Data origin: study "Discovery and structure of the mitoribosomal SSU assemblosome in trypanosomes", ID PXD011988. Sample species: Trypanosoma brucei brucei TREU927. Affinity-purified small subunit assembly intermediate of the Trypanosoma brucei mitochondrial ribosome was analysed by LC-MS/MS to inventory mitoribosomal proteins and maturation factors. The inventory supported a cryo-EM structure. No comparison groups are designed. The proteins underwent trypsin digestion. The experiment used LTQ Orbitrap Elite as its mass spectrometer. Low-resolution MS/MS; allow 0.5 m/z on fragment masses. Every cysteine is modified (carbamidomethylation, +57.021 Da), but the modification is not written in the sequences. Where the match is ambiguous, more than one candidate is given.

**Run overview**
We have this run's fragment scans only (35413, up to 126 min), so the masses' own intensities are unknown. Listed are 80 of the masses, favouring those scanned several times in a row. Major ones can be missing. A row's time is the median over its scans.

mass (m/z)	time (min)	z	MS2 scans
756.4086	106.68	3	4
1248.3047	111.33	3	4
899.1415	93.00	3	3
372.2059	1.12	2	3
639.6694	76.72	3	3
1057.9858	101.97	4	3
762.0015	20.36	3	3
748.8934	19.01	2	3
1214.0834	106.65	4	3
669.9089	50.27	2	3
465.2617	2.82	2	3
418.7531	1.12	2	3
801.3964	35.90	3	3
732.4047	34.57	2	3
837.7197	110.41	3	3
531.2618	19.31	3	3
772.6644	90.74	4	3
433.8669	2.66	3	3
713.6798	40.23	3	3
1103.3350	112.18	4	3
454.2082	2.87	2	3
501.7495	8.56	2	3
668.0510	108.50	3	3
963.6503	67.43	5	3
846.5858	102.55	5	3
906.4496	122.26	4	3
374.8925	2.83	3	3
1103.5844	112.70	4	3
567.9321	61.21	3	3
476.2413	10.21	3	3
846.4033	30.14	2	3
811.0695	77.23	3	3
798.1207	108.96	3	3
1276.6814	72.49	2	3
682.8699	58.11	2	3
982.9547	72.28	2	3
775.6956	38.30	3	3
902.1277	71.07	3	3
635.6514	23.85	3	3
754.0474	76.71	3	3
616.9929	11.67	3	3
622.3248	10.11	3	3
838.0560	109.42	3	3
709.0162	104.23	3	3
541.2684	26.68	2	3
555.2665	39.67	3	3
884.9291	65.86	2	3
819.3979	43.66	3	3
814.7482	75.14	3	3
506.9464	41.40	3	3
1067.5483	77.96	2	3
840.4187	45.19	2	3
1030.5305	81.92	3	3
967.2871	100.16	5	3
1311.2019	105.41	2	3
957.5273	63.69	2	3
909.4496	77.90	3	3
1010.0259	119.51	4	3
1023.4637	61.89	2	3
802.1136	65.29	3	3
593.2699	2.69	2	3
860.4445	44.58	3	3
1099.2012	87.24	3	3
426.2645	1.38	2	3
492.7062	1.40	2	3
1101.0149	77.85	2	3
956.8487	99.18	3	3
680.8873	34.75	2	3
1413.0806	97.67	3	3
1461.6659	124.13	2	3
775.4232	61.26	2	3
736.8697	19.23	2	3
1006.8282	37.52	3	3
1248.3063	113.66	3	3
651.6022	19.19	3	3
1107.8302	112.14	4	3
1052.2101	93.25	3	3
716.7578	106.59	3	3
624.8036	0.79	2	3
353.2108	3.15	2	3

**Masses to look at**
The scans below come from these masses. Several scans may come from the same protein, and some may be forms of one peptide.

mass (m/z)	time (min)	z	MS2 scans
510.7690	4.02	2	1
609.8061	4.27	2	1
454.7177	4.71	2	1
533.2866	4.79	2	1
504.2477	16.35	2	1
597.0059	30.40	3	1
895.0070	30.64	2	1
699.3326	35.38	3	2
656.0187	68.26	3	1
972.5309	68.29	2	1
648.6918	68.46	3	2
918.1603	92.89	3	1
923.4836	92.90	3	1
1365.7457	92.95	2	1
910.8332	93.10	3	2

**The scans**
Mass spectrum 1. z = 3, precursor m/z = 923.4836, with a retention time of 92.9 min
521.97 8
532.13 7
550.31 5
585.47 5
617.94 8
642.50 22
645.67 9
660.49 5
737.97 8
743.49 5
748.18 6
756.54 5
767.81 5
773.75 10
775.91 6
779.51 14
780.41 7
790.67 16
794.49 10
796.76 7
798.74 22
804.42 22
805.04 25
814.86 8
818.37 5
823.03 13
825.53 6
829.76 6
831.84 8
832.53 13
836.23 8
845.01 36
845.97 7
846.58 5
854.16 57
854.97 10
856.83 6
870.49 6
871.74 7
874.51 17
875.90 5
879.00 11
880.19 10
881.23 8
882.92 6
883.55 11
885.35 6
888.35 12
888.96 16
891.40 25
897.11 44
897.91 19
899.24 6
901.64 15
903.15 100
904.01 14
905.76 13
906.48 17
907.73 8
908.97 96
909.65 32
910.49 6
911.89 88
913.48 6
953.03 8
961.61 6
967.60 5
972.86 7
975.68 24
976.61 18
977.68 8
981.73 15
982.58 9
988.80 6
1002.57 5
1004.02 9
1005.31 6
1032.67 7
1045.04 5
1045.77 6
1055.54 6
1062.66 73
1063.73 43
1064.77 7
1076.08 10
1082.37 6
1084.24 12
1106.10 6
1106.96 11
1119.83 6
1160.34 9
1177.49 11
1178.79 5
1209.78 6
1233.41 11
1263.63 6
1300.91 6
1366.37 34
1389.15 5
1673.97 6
Putative peptide: not identified

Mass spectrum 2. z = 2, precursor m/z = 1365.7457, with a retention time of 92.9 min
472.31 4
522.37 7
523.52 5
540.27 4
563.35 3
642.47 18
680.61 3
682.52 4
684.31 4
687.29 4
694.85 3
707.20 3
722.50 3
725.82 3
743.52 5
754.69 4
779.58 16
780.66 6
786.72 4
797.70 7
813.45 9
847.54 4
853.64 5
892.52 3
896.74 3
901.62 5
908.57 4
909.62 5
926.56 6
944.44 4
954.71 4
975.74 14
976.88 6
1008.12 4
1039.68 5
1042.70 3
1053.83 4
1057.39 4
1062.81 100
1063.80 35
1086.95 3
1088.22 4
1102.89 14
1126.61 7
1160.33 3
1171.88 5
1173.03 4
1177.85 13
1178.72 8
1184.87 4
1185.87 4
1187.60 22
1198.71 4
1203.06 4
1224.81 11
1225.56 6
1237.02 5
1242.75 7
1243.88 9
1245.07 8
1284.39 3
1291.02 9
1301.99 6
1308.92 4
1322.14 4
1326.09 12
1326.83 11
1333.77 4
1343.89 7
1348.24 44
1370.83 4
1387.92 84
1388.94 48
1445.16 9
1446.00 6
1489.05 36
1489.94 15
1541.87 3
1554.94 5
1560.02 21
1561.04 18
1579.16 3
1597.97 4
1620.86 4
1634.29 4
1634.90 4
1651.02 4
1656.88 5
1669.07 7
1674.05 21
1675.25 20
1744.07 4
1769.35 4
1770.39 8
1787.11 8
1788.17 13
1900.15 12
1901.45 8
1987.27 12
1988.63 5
Putative peptide: EIDSLWSLLNATPLDSPVHGILALR [99%]
Matched peaks: y4 (472.31), y6 (642.47), y7 (779.58), b7-H2O (813.45), b8-H2O (926.56), b8 (944.44), y9 (975.74), y9 isotope (976.88), b9-H2O (1039.68), y10 (1062.81), y10 isotope (1063.80), y11 (1177.85), y11 isotope (1178.72), y22++ (1187.60), b11-H2O (1224.81), b11 (1242.75), y12 (1291.02), b12-NH3 (1326.83), b12 (1343.89), y13-NH3 (1370.83), y13 (1387.92), y13 isotope (1388.94), y14 (1489.05), y14 isotope (1489.94), y15 (1560.02), y15 isotope (1561.04), b15-H2O (1651.02), b15 (1669.07), y16 (1674.05), y16 isotope (1675.25), y17 (1787.11), y18 (1900.15), y19 (1987.27)

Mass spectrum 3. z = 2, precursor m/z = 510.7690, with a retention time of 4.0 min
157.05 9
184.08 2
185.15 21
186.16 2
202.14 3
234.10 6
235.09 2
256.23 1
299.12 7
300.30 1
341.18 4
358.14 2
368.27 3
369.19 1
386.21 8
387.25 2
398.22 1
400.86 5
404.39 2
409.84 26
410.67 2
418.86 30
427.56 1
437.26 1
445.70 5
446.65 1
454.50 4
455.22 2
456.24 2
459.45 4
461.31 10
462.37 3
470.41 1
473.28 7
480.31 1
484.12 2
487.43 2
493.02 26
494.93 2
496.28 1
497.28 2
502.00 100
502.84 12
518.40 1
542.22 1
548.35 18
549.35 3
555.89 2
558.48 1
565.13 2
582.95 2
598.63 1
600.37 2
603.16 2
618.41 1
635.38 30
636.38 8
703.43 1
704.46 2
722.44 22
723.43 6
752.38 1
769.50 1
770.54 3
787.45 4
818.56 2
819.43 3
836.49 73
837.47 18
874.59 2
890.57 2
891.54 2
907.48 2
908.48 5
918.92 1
Putative peptide: LANSSSGGLSK [99%]
Matched peaks: a2 (157.05), b2 (185.15), y2 (234.10), b3 (299.12), b4-H2O (368.27), b4 (386.21), y4 (404.39), y9-H2O++ (409.84), y9++ (418.86), b5-NH3 (456.24), y5 (461.31), y5 isotope (462.37), b5 (473.28), prec-H2O++ (502.00), y6 (548.35), y6 isotope (549.35), b7-NH3 (600.37), y7 (635.38), y7 isotope (636.38), y8 (722.44), y8 isotope (723.43), b9-NH3 (770.54), b9 (787.45), y9-H2O (818.56), y9-NH3 (819.43), y9 (836.49), y9 isotope (837.47)

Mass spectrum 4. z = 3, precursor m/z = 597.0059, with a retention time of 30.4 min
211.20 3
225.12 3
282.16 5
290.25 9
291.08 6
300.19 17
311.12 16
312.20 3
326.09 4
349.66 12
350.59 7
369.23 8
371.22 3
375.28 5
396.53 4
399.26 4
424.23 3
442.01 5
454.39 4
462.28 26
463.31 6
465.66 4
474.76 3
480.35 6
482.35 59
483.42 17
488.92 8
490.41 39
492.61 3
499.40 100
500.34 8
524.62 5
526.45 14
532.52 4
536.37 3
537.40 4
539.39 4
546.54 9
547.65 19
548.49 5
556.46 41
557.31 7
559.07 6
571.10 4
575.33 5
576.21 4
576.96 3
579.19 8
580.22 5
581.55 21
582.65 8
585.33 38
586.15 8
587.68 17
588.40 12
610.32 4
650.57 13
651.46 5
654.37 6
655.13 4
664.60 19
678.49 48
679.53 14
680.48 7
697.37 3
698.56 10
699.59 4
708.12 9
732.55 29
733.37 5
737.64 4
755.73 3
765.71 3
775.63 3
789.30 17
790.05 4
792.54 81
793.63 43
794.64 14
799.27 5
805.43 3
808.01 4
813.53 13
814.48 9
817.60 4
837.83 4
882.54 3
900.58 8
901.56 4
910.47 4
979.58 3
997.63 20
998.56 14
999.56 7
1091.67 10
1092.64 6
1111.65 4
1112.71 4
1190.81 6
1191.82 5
Putative peptide: RLVLPVNPSDVHSISR [99%]
Matched peaks: b5++ (290.25), y5++ (300.19), y6++ (349.66), b3 (369.23), y3 (375.28), y4 (462.28), y4 isotope (463.31), b4 (482.35), b4 isotope (483.42), b9++ (488.92), y9-H2O++ (490.41), y9++ (499.40), b10++ (546.54), y10++ (556.46), y12++ (654.37), b12++ (664.60), b6 (678.49), b6 isotope (679.53), y6 (698.56), y6 isotope (699.59), b13++ (708.12), b7 (792.54), b7 isotope (793.63), y7 (813.53), y8 (900.58), y8 isotope (901.56), y9 (997.63), y9 isotope (998.56), b10 (1091.67), b10 isotope (1092.64), y10 (1111.65), b11 (1190.81), b11 isotope (1191.82)

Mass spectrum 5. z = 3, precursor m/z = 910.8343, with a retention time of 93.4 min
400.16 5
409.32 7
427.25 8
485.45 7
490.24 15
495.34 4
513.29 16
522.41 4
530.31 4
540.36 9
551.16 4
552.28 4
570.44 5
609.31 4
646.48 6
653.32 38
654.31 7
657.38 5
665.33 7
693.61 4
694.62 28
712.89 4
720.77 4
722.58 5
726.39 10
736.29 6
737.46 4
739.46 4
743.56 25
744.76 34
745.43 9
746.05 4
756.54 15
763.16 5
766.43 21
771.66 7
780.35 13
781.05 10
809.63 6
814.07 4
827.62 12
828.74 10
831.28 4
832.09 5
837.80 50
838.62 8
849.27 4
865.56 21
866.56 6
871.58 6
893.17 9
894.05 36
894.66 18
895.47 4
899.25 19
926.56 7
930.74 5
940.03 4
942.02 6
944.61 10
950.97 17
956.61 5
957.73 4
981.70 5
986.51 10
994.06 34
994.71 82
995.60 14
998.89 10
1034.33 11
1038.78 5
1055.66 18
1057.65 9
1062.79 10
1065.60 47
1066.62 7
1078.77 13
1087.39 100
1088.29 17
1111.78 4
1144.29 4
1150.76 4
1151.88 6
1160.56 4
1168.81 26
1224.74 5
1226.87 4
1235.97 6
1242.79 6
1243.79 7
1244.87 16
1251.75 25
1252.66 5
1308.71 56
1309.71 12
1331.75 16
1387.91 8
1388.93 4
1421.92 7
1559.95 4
The same neutral mass as scan 2, at another charge and at about the same time. Recurring here: that scan's b8, b11, y10, y13 and y15.
Putative peptide: EIDSLWSLLNATPLDSPVHGILALR [90%]
Matched peaks: b4-H2O (427.25), b5-H2O (540.36), y13++ (694.62), b6-H2O (726.39), y14++ (744.76), y15++ (780.35), b7 (831.28), y16++ (837.80), y17++ (894.05), b8 (944.61), y18++ (950.97), y19++ (994.06), b9 (1057.65), y10 (1062.79), y20++ (1087.39), b11 (1242.79), y23++ (1244.87), y13 (1387.91), y13 isotope (1388.93), y15 (1559.95)

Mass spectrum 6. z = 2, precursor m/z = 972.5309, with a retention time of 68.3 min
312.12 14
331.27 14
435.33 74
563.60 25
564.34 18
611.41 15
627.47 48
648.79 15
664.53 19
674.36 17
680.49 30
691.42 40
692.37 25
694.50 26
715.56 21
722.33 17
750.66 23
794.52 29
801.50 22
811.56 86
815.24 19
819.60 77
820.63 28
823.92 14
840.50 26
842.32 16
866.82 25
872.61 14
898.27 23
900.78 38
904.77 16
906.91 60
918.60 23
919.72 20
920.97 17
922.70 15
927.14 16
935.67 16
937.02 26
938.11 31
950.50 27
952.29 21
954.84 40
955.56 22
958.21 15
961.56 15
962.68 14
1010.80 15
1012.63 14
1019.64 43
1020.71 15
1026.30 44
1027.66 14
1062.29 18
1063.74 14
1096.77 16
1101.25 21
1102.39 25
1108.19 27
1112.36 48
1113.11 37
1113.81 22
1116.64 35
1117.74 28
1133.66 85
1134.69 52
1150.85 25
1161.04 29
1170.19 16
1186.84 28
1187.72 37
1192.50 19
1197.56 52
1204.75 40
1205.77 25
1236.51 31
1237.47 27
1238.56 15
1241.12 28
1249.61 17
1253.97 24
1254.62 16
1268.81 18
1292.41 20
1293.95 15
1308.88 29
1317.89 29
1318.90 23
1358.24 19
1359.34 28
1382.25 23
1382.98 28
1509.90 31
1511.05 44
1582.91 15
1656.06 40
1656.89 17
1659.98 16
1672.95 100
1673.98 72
Putative peptide: ALLESIIANTVQQQYPR [99%]
Matched peaks: y3 (435.33), b6 (627.47), y5 (691.42), y6-H2O (801.50), b8 (811.56), y6 (819.60), y6 isotope (820.63), y7 (918.60), y8 (1019.64), y8 isotope (1020.71), y9-NH3 (1116.64), y9-NH3 isotope (1117.74), y9 (1133.66), y9 isotope (1134.69), y10 (1204.75), y10 isotope (1205.77), y11 (1317.89), y11 isotope (1318.90), b14 (1509.90), b15 (1672.95), b15 isotope (1673.98)

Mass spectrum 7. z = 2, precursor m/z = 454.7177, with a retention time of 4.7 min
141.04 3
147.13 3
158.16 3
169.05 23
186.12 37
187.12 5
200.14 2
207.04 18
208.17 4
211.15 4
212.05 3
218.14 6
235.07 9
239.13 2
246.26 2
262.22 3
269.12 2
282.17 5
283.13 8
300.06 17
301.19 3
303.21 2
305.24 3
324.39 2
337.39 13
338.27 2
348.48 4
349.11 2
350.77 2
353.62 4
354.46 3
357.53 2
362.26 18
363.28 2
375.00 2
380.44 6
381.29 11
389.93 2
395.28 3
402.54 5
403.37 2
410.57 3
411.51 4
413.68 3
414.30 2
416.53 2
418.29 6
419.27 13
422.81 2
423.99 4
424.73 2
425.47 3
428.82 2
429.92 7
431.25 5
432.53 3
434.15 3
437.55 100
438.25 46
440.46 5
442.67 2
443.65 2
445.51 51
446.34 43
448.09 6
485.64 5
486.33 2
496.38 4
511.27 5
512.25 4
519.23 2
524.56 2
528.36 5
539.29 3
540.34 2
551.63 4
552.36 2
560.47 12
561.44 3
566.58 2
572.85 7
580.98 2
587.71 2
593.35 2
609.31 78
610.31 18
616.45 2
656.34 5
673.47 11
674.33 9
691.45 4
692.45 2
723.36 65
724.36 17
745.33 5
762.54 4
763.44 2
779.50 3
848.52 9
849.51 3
Putative peptide: ANNPMYAK [99%]
Matched peaks: y1 (147.13), a2 (158.16), b2-NH3 (169.05), b2 (186.12), y2 (218.14), b3-H2O (282.17), b3-NH3 (283.13), b3 (300.06), y6++ (362.26), y3 (381.29), y7++ (419.27), prec-H2O++ (445.51), b5-NH3 (511.27), y5 (609.31), y5 isotope (610.31), y6 (723.36), y6 isotope (724.36), b7-NH3 (745.33)

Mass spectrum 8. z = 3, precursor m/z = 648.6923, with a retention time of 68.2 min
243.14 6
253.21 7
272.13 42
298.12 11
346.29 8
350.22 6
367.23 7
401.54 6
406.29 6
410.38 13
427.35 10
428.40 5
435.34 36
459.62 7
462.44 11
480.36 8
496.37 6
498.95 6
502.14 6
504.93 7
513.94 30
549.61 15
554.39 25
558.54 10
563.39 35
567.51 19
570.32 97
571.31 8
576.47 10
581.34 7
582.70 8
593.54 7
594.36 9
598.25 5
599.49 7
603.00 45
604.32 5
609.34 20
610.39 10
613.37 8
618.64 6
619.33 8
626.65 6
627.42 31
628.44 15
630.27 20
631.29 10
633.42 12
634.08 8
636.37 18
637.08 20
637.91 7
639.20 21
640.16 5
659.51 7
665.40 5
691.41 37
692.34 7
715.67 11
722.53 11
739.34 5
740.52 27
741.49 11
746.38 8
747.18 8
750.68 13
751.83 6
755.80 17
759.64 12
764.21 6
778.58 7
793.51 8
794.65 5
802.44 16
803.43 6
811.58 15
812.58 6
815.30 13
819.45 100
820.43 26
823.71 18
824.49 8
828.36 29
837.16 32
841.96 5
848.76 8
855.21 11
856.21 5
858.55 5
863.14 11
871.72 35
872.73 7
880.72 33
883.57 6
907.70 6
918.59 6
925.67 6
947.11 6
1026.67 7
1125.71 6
Same neutral mass as scan 6, in a different charge state and at about the same time. The peaks in common include scan 6's b8, y3, y5, y6 and y7.
Putative peptide: ALLESIIANTVQQQYPR [99%]
Matched peaks: y2 (272.13), b3 (298.12), y5++ (346.29), b8++ (406.29), y6++ (410.38), b4 (427.35), y3 (435.34), b5-H2O (496.37), b10++ (513.94), b11-H2O++ (554.39), y4 or b11++ (563.39), y9++ (567.51), y10++ (603.00), b6-H2O (609.34), b6-H2O isotope (610.39), b6 or b12++ (627.42), y11++ (659.51), y5 (691.41), y5 isotope (692.34), b7-H2O (722.53), b7 (740.52), b7 isotope (741.49), b14++ (755.80), y13++ (759.64), b8-H2O (793.51), b8-H2O isotope (794.65), y6-NH3 (802.44), y6-NH3 isotope (803.43), b8 (811.58), b8 isotope (812.58), y6 (819.45), y6 isotope (820.43), b15++ (837.16), y15++ (880.72), y7 (918.59), b9 (925.67), b10 (1026.67), b11 (1125.71)

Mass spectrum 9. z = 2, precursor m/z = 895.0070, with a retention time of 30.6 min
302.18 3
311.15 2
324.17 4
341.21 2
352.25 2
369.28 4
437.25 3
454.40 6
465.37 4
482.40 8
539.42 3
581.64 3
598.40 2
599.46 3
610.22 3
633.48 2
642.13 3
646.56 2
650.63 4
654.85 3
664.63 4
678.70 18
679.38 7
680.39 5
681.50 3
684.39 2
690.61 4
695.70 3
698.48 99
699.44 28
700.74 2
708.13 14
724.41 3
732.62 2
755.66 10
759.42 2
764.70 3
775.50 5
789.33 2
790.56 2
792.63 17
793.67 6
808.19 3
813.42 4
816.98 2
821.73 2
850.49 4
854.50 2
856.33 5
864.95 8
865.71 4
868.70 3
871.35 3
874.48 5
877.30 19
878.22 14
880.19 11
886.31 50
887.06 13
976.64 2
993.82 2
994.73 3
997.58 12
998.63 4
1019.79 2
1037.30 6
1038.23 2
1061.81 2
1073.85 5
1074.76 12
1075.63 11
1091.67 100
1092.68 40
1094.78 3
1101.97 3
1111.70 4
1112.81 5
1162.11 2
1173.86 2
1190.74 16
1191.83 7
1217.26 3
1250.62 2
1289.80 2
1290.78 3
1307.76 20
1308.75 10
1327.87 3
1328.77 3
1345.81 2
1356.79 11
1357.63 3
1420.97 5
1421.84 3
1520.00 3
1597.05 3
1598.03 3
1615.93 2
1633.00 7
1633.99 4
The same neutral mass as scan 4, at another charge and at about the same time. Shared peaks include that scan's b7, b10, b11, b13++, y6, y7, y9 and y10.
Putative peptide: RLVLPVNPSDVHSISR [99%]
Matched peaks: b3-NH3 (352.25), b3 (369.28), a4 (454.40), b4-NH3 (465.37), b4 (482.40), y5 (599.46), a6 (650.63), b6 (678.70), y6 (698.48), y6 isotope (699.44), b13++ (708.13), b14-H2O++ (755.66), b7-NH3 (775.50), b7 (792.63), b7 isotope (793.67), y7 (813.42), prec-H2O++ (886.31), b9 (976.64), y9 (997.58), y9 isotope (998.63), b10-NH3 (1074.76), b10 (1091.67), b10 isotope (1092.68), y10 (1111.70), b11 (1190.74), b11 isotope (1191.83), y12-H2O (1289.80), y12-NH3 (1290.78), y12 (1307.76), y12 isotope (1308.75), b12 (1327.87), b12 isotope (1328.77), y13 (1420.97), y13 isotope (1421.84), y14 (1520.00), b15-H2O (1597.05), y15-NH3 (1615.93), y15 (1633.00), y15 isotope (1633.99)

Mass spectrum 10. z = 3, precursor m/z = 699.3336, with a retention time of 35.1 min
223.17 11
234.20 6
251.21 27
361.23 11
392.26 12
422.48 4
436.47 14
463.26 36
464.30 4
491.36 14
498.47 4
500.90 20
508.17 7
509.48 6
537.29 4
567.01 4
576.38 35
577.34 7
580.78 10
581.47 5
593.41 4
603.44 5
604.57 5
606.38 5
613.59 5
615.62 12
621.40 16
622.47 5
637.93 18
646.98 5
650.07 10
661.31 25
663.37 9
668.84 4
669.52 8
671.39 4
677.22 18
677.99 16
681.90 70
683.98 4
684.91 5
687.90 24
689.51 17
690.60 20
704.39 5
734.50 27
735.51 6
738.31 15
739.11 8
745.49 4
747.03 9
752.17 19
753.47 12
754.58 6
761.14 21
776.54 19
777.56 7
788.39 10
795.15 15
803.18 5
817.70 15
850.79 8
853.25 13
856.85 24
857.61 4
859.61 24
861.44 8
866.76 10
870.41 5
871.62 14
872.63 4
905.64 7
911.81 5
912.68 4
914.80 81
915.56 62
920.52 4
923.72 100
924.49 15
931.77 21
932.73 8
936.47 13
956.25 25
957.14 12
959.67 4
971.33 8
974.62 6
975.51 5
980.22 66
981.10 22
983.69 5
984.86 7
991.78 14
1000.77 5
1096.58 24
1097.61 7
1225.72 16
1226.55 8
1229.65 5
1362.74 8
Putative peptide: HLQEIIHECCSLLACGR [99%]
Matched peaks: b2 (251.21), b3-H2O (361.23), y3 (392.26), b7++ (436.47), y4 (463.26), y4 isotope (464.30), b8++ (500.90), y5 (576.38), y5 isotope (577.34), b9++ (580.78), a5 (593.41), b5-H2O (603.44), b5 (621.40), b5 isotope (622.47), y11++ (681.90), y6 (689.51), b11++ (704.39), b6 (734.50), b6 isotope (735.51), y12++ (738.31), b12++ (761.14), y7 (776.54), y7 isotope (777.56), y13++ (795.15), b13++ (817.70), b14++ (853.25), y14++ (859.61), b7 (871.62), b7 isotope (872.63), y15++ (923.72), y8 (936.47), y16++ (980.22), y9 (1096.58), y9 isotope (1097.61), y10 (1225.72), y10 isotope (1226.55), y11 (1362.74)

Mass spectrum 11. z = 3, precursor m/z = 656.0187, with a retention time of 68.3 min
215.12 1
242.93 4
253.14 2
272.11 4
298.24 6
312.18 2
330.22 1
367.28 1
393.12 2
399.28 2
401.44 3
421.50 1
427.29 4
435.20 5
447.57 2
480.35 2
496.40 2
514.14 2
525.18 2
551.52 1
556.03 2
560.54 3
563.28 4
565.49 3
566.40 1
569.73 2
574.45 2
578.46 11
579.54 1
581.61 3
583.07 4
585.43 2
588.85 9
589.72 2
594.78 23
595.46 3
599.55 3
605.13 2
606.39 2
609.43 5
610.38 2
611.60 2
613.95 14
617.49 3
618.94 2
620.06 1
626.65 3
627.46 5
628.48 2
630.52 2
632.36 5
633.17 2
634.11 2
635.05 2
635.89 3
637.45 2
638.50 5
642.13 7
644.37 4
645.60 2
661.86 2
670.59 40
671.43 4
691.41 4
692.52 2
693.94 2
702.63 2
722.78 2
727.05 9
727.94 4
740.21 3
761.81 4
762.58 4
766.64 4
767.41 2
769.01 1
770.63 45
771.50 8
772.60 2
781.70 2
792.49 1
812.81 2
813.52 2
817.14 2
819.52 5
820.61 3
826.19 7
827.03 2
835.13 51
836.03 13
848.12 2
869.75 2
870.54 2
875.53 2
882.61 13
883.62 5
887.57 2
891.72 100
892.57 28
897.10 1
Putative peptide: not identified

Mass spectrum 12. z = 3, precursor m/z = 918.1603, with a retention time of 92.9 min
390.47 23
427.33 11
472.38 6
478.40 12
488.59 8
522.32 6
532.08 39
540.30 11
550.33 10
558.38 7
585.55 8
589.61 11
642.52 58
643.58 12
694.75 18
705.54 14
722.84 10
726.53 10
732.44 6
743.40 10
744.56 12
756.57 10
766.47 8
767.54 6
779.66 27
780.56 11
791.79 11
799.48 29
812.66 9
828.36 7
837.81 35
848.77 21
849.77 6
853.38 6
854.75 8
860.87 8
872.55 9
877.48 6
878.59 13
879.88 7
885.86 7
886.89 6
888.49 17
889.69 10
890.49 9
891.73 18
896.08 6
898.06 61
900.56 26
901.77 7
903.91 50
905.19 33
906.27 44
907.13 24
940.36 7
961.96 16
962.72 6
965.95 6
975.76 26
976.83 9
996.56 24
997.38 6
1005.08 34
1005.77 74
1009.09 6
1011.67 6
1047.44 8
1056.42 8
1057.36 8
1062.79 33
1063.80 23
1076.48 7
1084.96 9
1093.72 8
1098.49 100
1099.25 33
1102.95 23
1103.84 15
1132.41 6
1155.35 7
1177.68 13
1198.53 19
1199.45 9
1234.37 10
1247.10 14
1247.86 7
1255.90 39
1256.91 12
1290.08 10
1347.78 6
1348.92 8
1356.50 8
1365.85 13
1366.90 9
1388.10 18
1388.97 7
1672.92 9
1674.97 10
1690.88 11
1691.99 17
Putative peptide: no peptide assigned

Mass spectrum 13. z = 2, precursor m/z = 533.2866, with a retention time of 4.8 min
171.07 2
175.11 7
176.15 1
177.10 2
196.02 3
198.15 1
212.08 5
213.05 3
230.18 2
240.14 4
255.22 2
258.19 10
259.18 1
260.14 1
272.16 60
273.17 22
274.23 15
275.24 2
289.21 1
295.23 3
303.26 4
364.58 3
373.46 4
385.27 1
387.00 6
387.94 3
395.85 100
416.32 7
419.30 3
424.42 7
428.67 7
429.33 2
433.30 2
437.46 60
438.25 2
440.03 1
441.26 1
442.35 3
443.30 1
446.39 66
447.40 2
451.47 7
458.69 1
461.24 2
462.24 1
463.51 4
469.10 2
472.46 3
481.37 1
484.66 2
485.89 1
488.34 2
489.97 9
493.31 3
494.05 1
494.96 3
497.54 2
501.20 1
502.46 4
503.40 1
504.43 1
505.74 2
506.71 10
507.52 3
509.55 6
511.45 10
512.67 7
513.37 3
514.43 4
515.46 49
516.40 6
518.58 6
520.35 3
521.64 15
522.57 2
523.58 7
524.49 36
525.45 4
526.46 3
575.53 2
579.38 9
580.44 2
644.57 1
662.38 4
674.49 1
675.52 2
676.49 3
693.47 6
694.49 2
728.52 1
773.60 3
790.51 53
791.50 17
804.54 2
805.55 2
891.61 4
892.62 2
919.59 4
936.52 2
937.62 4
Putative peptide: SSTPNYLRK [98%]
Matched peaks: b2 (175.11), b3-H2O (258.19), y2 (303.26), y6++ (395.85), y3 (416.32), y7-H2O++ (437.46), y7++ (446.39), y8++ (489.97), prec-H2O++ (524.49), y4 (579.38), y4 isotope (580.44), y5-NH3 (676.49), y5 (693.47), y5 isotope (694.49), y6 (790.51), y6 isotope (791.50), b8 (919.59)

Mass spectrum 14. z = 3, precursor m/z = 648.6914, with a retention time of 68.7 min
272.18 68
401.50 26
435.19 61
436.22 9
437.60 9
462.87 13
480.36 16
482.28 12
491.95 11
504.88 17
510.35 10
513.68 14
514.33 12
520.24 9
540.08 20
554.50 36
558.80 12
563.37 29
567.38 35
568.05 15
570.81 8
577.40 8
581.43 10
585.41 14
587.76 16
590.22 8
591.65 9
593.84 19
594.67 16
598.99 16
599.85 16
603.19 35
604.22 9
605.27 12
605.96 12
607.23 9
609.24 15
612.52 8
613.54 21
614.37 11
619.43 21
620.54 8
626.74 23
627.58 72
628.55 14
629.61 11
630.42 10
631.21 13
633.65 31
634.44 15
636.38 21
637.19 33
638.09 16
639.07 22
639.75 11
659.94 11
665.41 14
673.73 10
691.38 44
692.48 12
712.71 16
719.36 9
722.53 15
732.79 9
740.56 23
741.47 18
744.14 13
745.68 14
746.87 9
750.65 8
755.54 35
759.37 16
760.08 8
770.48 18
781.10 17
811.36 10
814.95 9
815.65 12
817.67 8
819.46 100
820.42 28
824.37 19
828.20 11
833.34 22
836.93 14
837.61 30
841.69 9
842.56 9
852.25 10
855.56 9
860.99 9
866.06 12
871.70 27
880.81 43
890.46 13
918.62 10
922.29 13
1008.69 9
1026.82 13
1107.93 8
The same precursor as scan 8. Shared peaks include scan 8's y2, y3, y5, y6, y7, y9++, y10++ and y15++.
Putative peptide: ALLESIIANTVQQQYPR [99%]
Matched peaks: y2 (272.18), y3 (435.19), y3 isotope (436.22), y8++ (510.35), b5 (514.33), b11-H2O++ (554.50), y4 (563.37), y9++ (567.38), y10++ (603.19), b12++ (627.58), y5 (691.38), y5 isotope (692.48), b7-H2O (722.53), b7 (740.56), b14++ (755.54), y6 (819.46), y6 isotope (820.42), y15++ (880.81), y7 (918.62)

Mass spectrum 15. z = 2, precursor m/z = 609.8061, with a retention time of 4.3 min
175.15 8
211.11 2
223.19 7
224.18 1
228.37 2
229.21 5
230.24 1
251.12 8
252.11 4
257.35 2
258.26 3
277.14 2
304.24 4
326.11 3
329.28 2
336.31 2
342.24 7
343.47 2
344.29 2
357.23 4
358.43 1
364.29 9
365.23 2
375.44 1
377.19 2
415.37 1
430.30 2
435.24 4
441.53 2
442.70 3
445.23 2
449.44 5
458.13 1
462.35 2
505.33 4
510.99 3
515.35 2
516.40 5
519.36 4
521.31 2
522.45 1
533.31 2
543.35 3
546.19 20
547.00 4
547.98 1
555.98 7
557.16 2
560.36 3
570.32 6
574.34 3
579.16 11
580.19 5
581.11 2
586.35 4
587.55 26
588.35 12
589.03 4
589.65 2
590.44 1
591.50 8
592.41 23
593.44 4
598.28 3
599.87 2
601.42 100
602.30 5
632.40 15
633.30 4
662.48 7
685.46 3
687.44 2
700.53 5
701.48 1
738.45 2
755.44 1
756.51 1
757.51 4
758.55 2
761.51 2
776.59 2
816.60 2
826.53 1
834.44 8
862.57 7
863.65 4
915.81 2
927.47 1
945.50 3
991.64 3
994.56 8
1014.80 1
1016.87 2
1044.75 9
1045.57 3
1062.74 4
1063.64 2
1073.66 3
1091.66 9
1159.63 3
Putative peptide: RAETELGTGER [99%]
Matched peaks: y1 (175.15), b2 (228.37), y2 (304.24), b3 (357.23), y4 (462.35), y5 (519.36), b5-NH3 (570.32), b5 (587.55), b5 isotope (588.35), y6 (632.40), y6 isotope (633.30), b6 (700.53), b6 isotope (701.48), b7 (757.51), b7 isotope (758.55), y7 (761.51), y8 (862.57), y8 isotope (863.65), y9 (991.64), b10 (1044.75), y10 (1062.74), y10 isotope (1063.64)

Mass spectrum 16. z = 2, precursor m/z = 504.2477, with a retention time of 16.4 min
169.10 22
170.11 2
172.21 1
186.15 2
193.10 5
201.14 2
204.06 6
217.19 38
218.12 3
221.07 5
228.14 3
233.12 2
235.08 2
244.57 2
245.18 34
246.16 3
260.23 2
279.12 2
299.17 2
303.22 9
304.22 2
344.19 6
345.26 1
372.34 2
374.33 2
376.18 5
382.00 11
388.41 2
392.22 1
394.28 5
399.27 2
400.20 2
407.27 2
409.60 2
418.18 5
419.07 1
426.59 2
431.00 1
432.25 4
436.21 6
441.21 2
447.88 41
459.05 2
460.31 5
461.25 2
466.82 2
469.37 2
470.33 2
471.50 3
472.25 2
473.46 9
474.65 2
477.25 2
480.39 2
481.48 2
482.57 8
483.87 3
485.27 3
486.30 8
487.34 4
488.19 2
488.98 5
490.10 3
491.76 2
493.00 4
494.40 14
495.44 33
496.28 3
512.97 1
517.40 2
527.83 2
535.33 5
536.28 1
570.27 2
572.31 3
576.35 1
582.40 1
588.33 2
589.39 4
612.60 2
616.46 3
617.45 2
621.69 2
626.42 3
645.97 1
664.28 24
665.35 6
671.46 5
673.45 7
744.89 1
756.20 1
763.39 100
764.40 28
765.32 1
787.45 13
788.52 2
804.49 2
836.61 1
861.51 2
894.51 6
Putative peptide: IMVEVCEK [99%]
Matched peaks: a2 (217.19), b2 (245.18), b3 (344.19), y3-H2O (418.18), y3-H2O isotope (419.07), y3 (436.21), y7++ (447.88), b4 (473.46), b4 isotope (474.65), prec-H2O++ (495.44), y4 (535.33), y4 isotope (536.28), b5 (572.31), y5 (664.28), y5 isotope (665.35), y6 (763.39), y6 isotope (764.40), y7 (894.51)

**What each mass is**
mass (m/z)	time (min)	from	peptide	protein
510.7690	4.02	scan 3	LANSSSGGLSK	Tb07.27M11.650
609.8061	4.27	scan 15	RAETELGTGER	Tb07.27M11.650
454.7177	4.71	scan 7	ANNPMYAK	Tb07.27M11.650
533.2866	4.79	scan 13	SSTPNYLRK	Tb07.27M11.650
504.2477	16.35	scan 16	IMVEVCEK	Tb07.27M11.650
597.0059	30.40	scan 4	RLVLPVNPSDVHSISR	Tb07.27M11.650
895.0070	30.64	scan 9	RLVLPVNPSDVHSISR	Tb07.27M11.650
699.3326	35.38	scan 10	HLQEIIHECCSLLACGR	Tb07.27M11.650
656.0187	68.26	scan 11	unlabelled	-
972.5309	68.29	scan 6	ALLESIIANTVQQQYPR	Tb07.27M11.650
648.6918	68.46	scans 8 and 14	ALLESIIANTVQQQYPR	Tb07.27M11.650
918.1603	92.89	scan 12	unlabelled	-
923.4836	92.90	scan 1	unlabelled	-
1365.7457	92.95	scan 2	EIDSLWSLLNATPLDSPVHGILALR	Tb07.27M11.650
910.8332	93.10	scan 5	EIDSLWSLLNATPLDSPVHGILALR	Tb07.27M11.650

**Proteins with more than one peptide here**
- Scans 2, 3, 4, 5, 6, 7, 8, 9, 10, 13, 14, 15 and 16: 9 peptides of Spliced leader RNA PSE-promoter transcription factor, putative (Tb07.27M11.650, Q57WR3). These scans cover residues 9-19, 28-51, 85-92, 100-108, 115-125, 164-188, 191-207 and 212-228 of its 605 residues.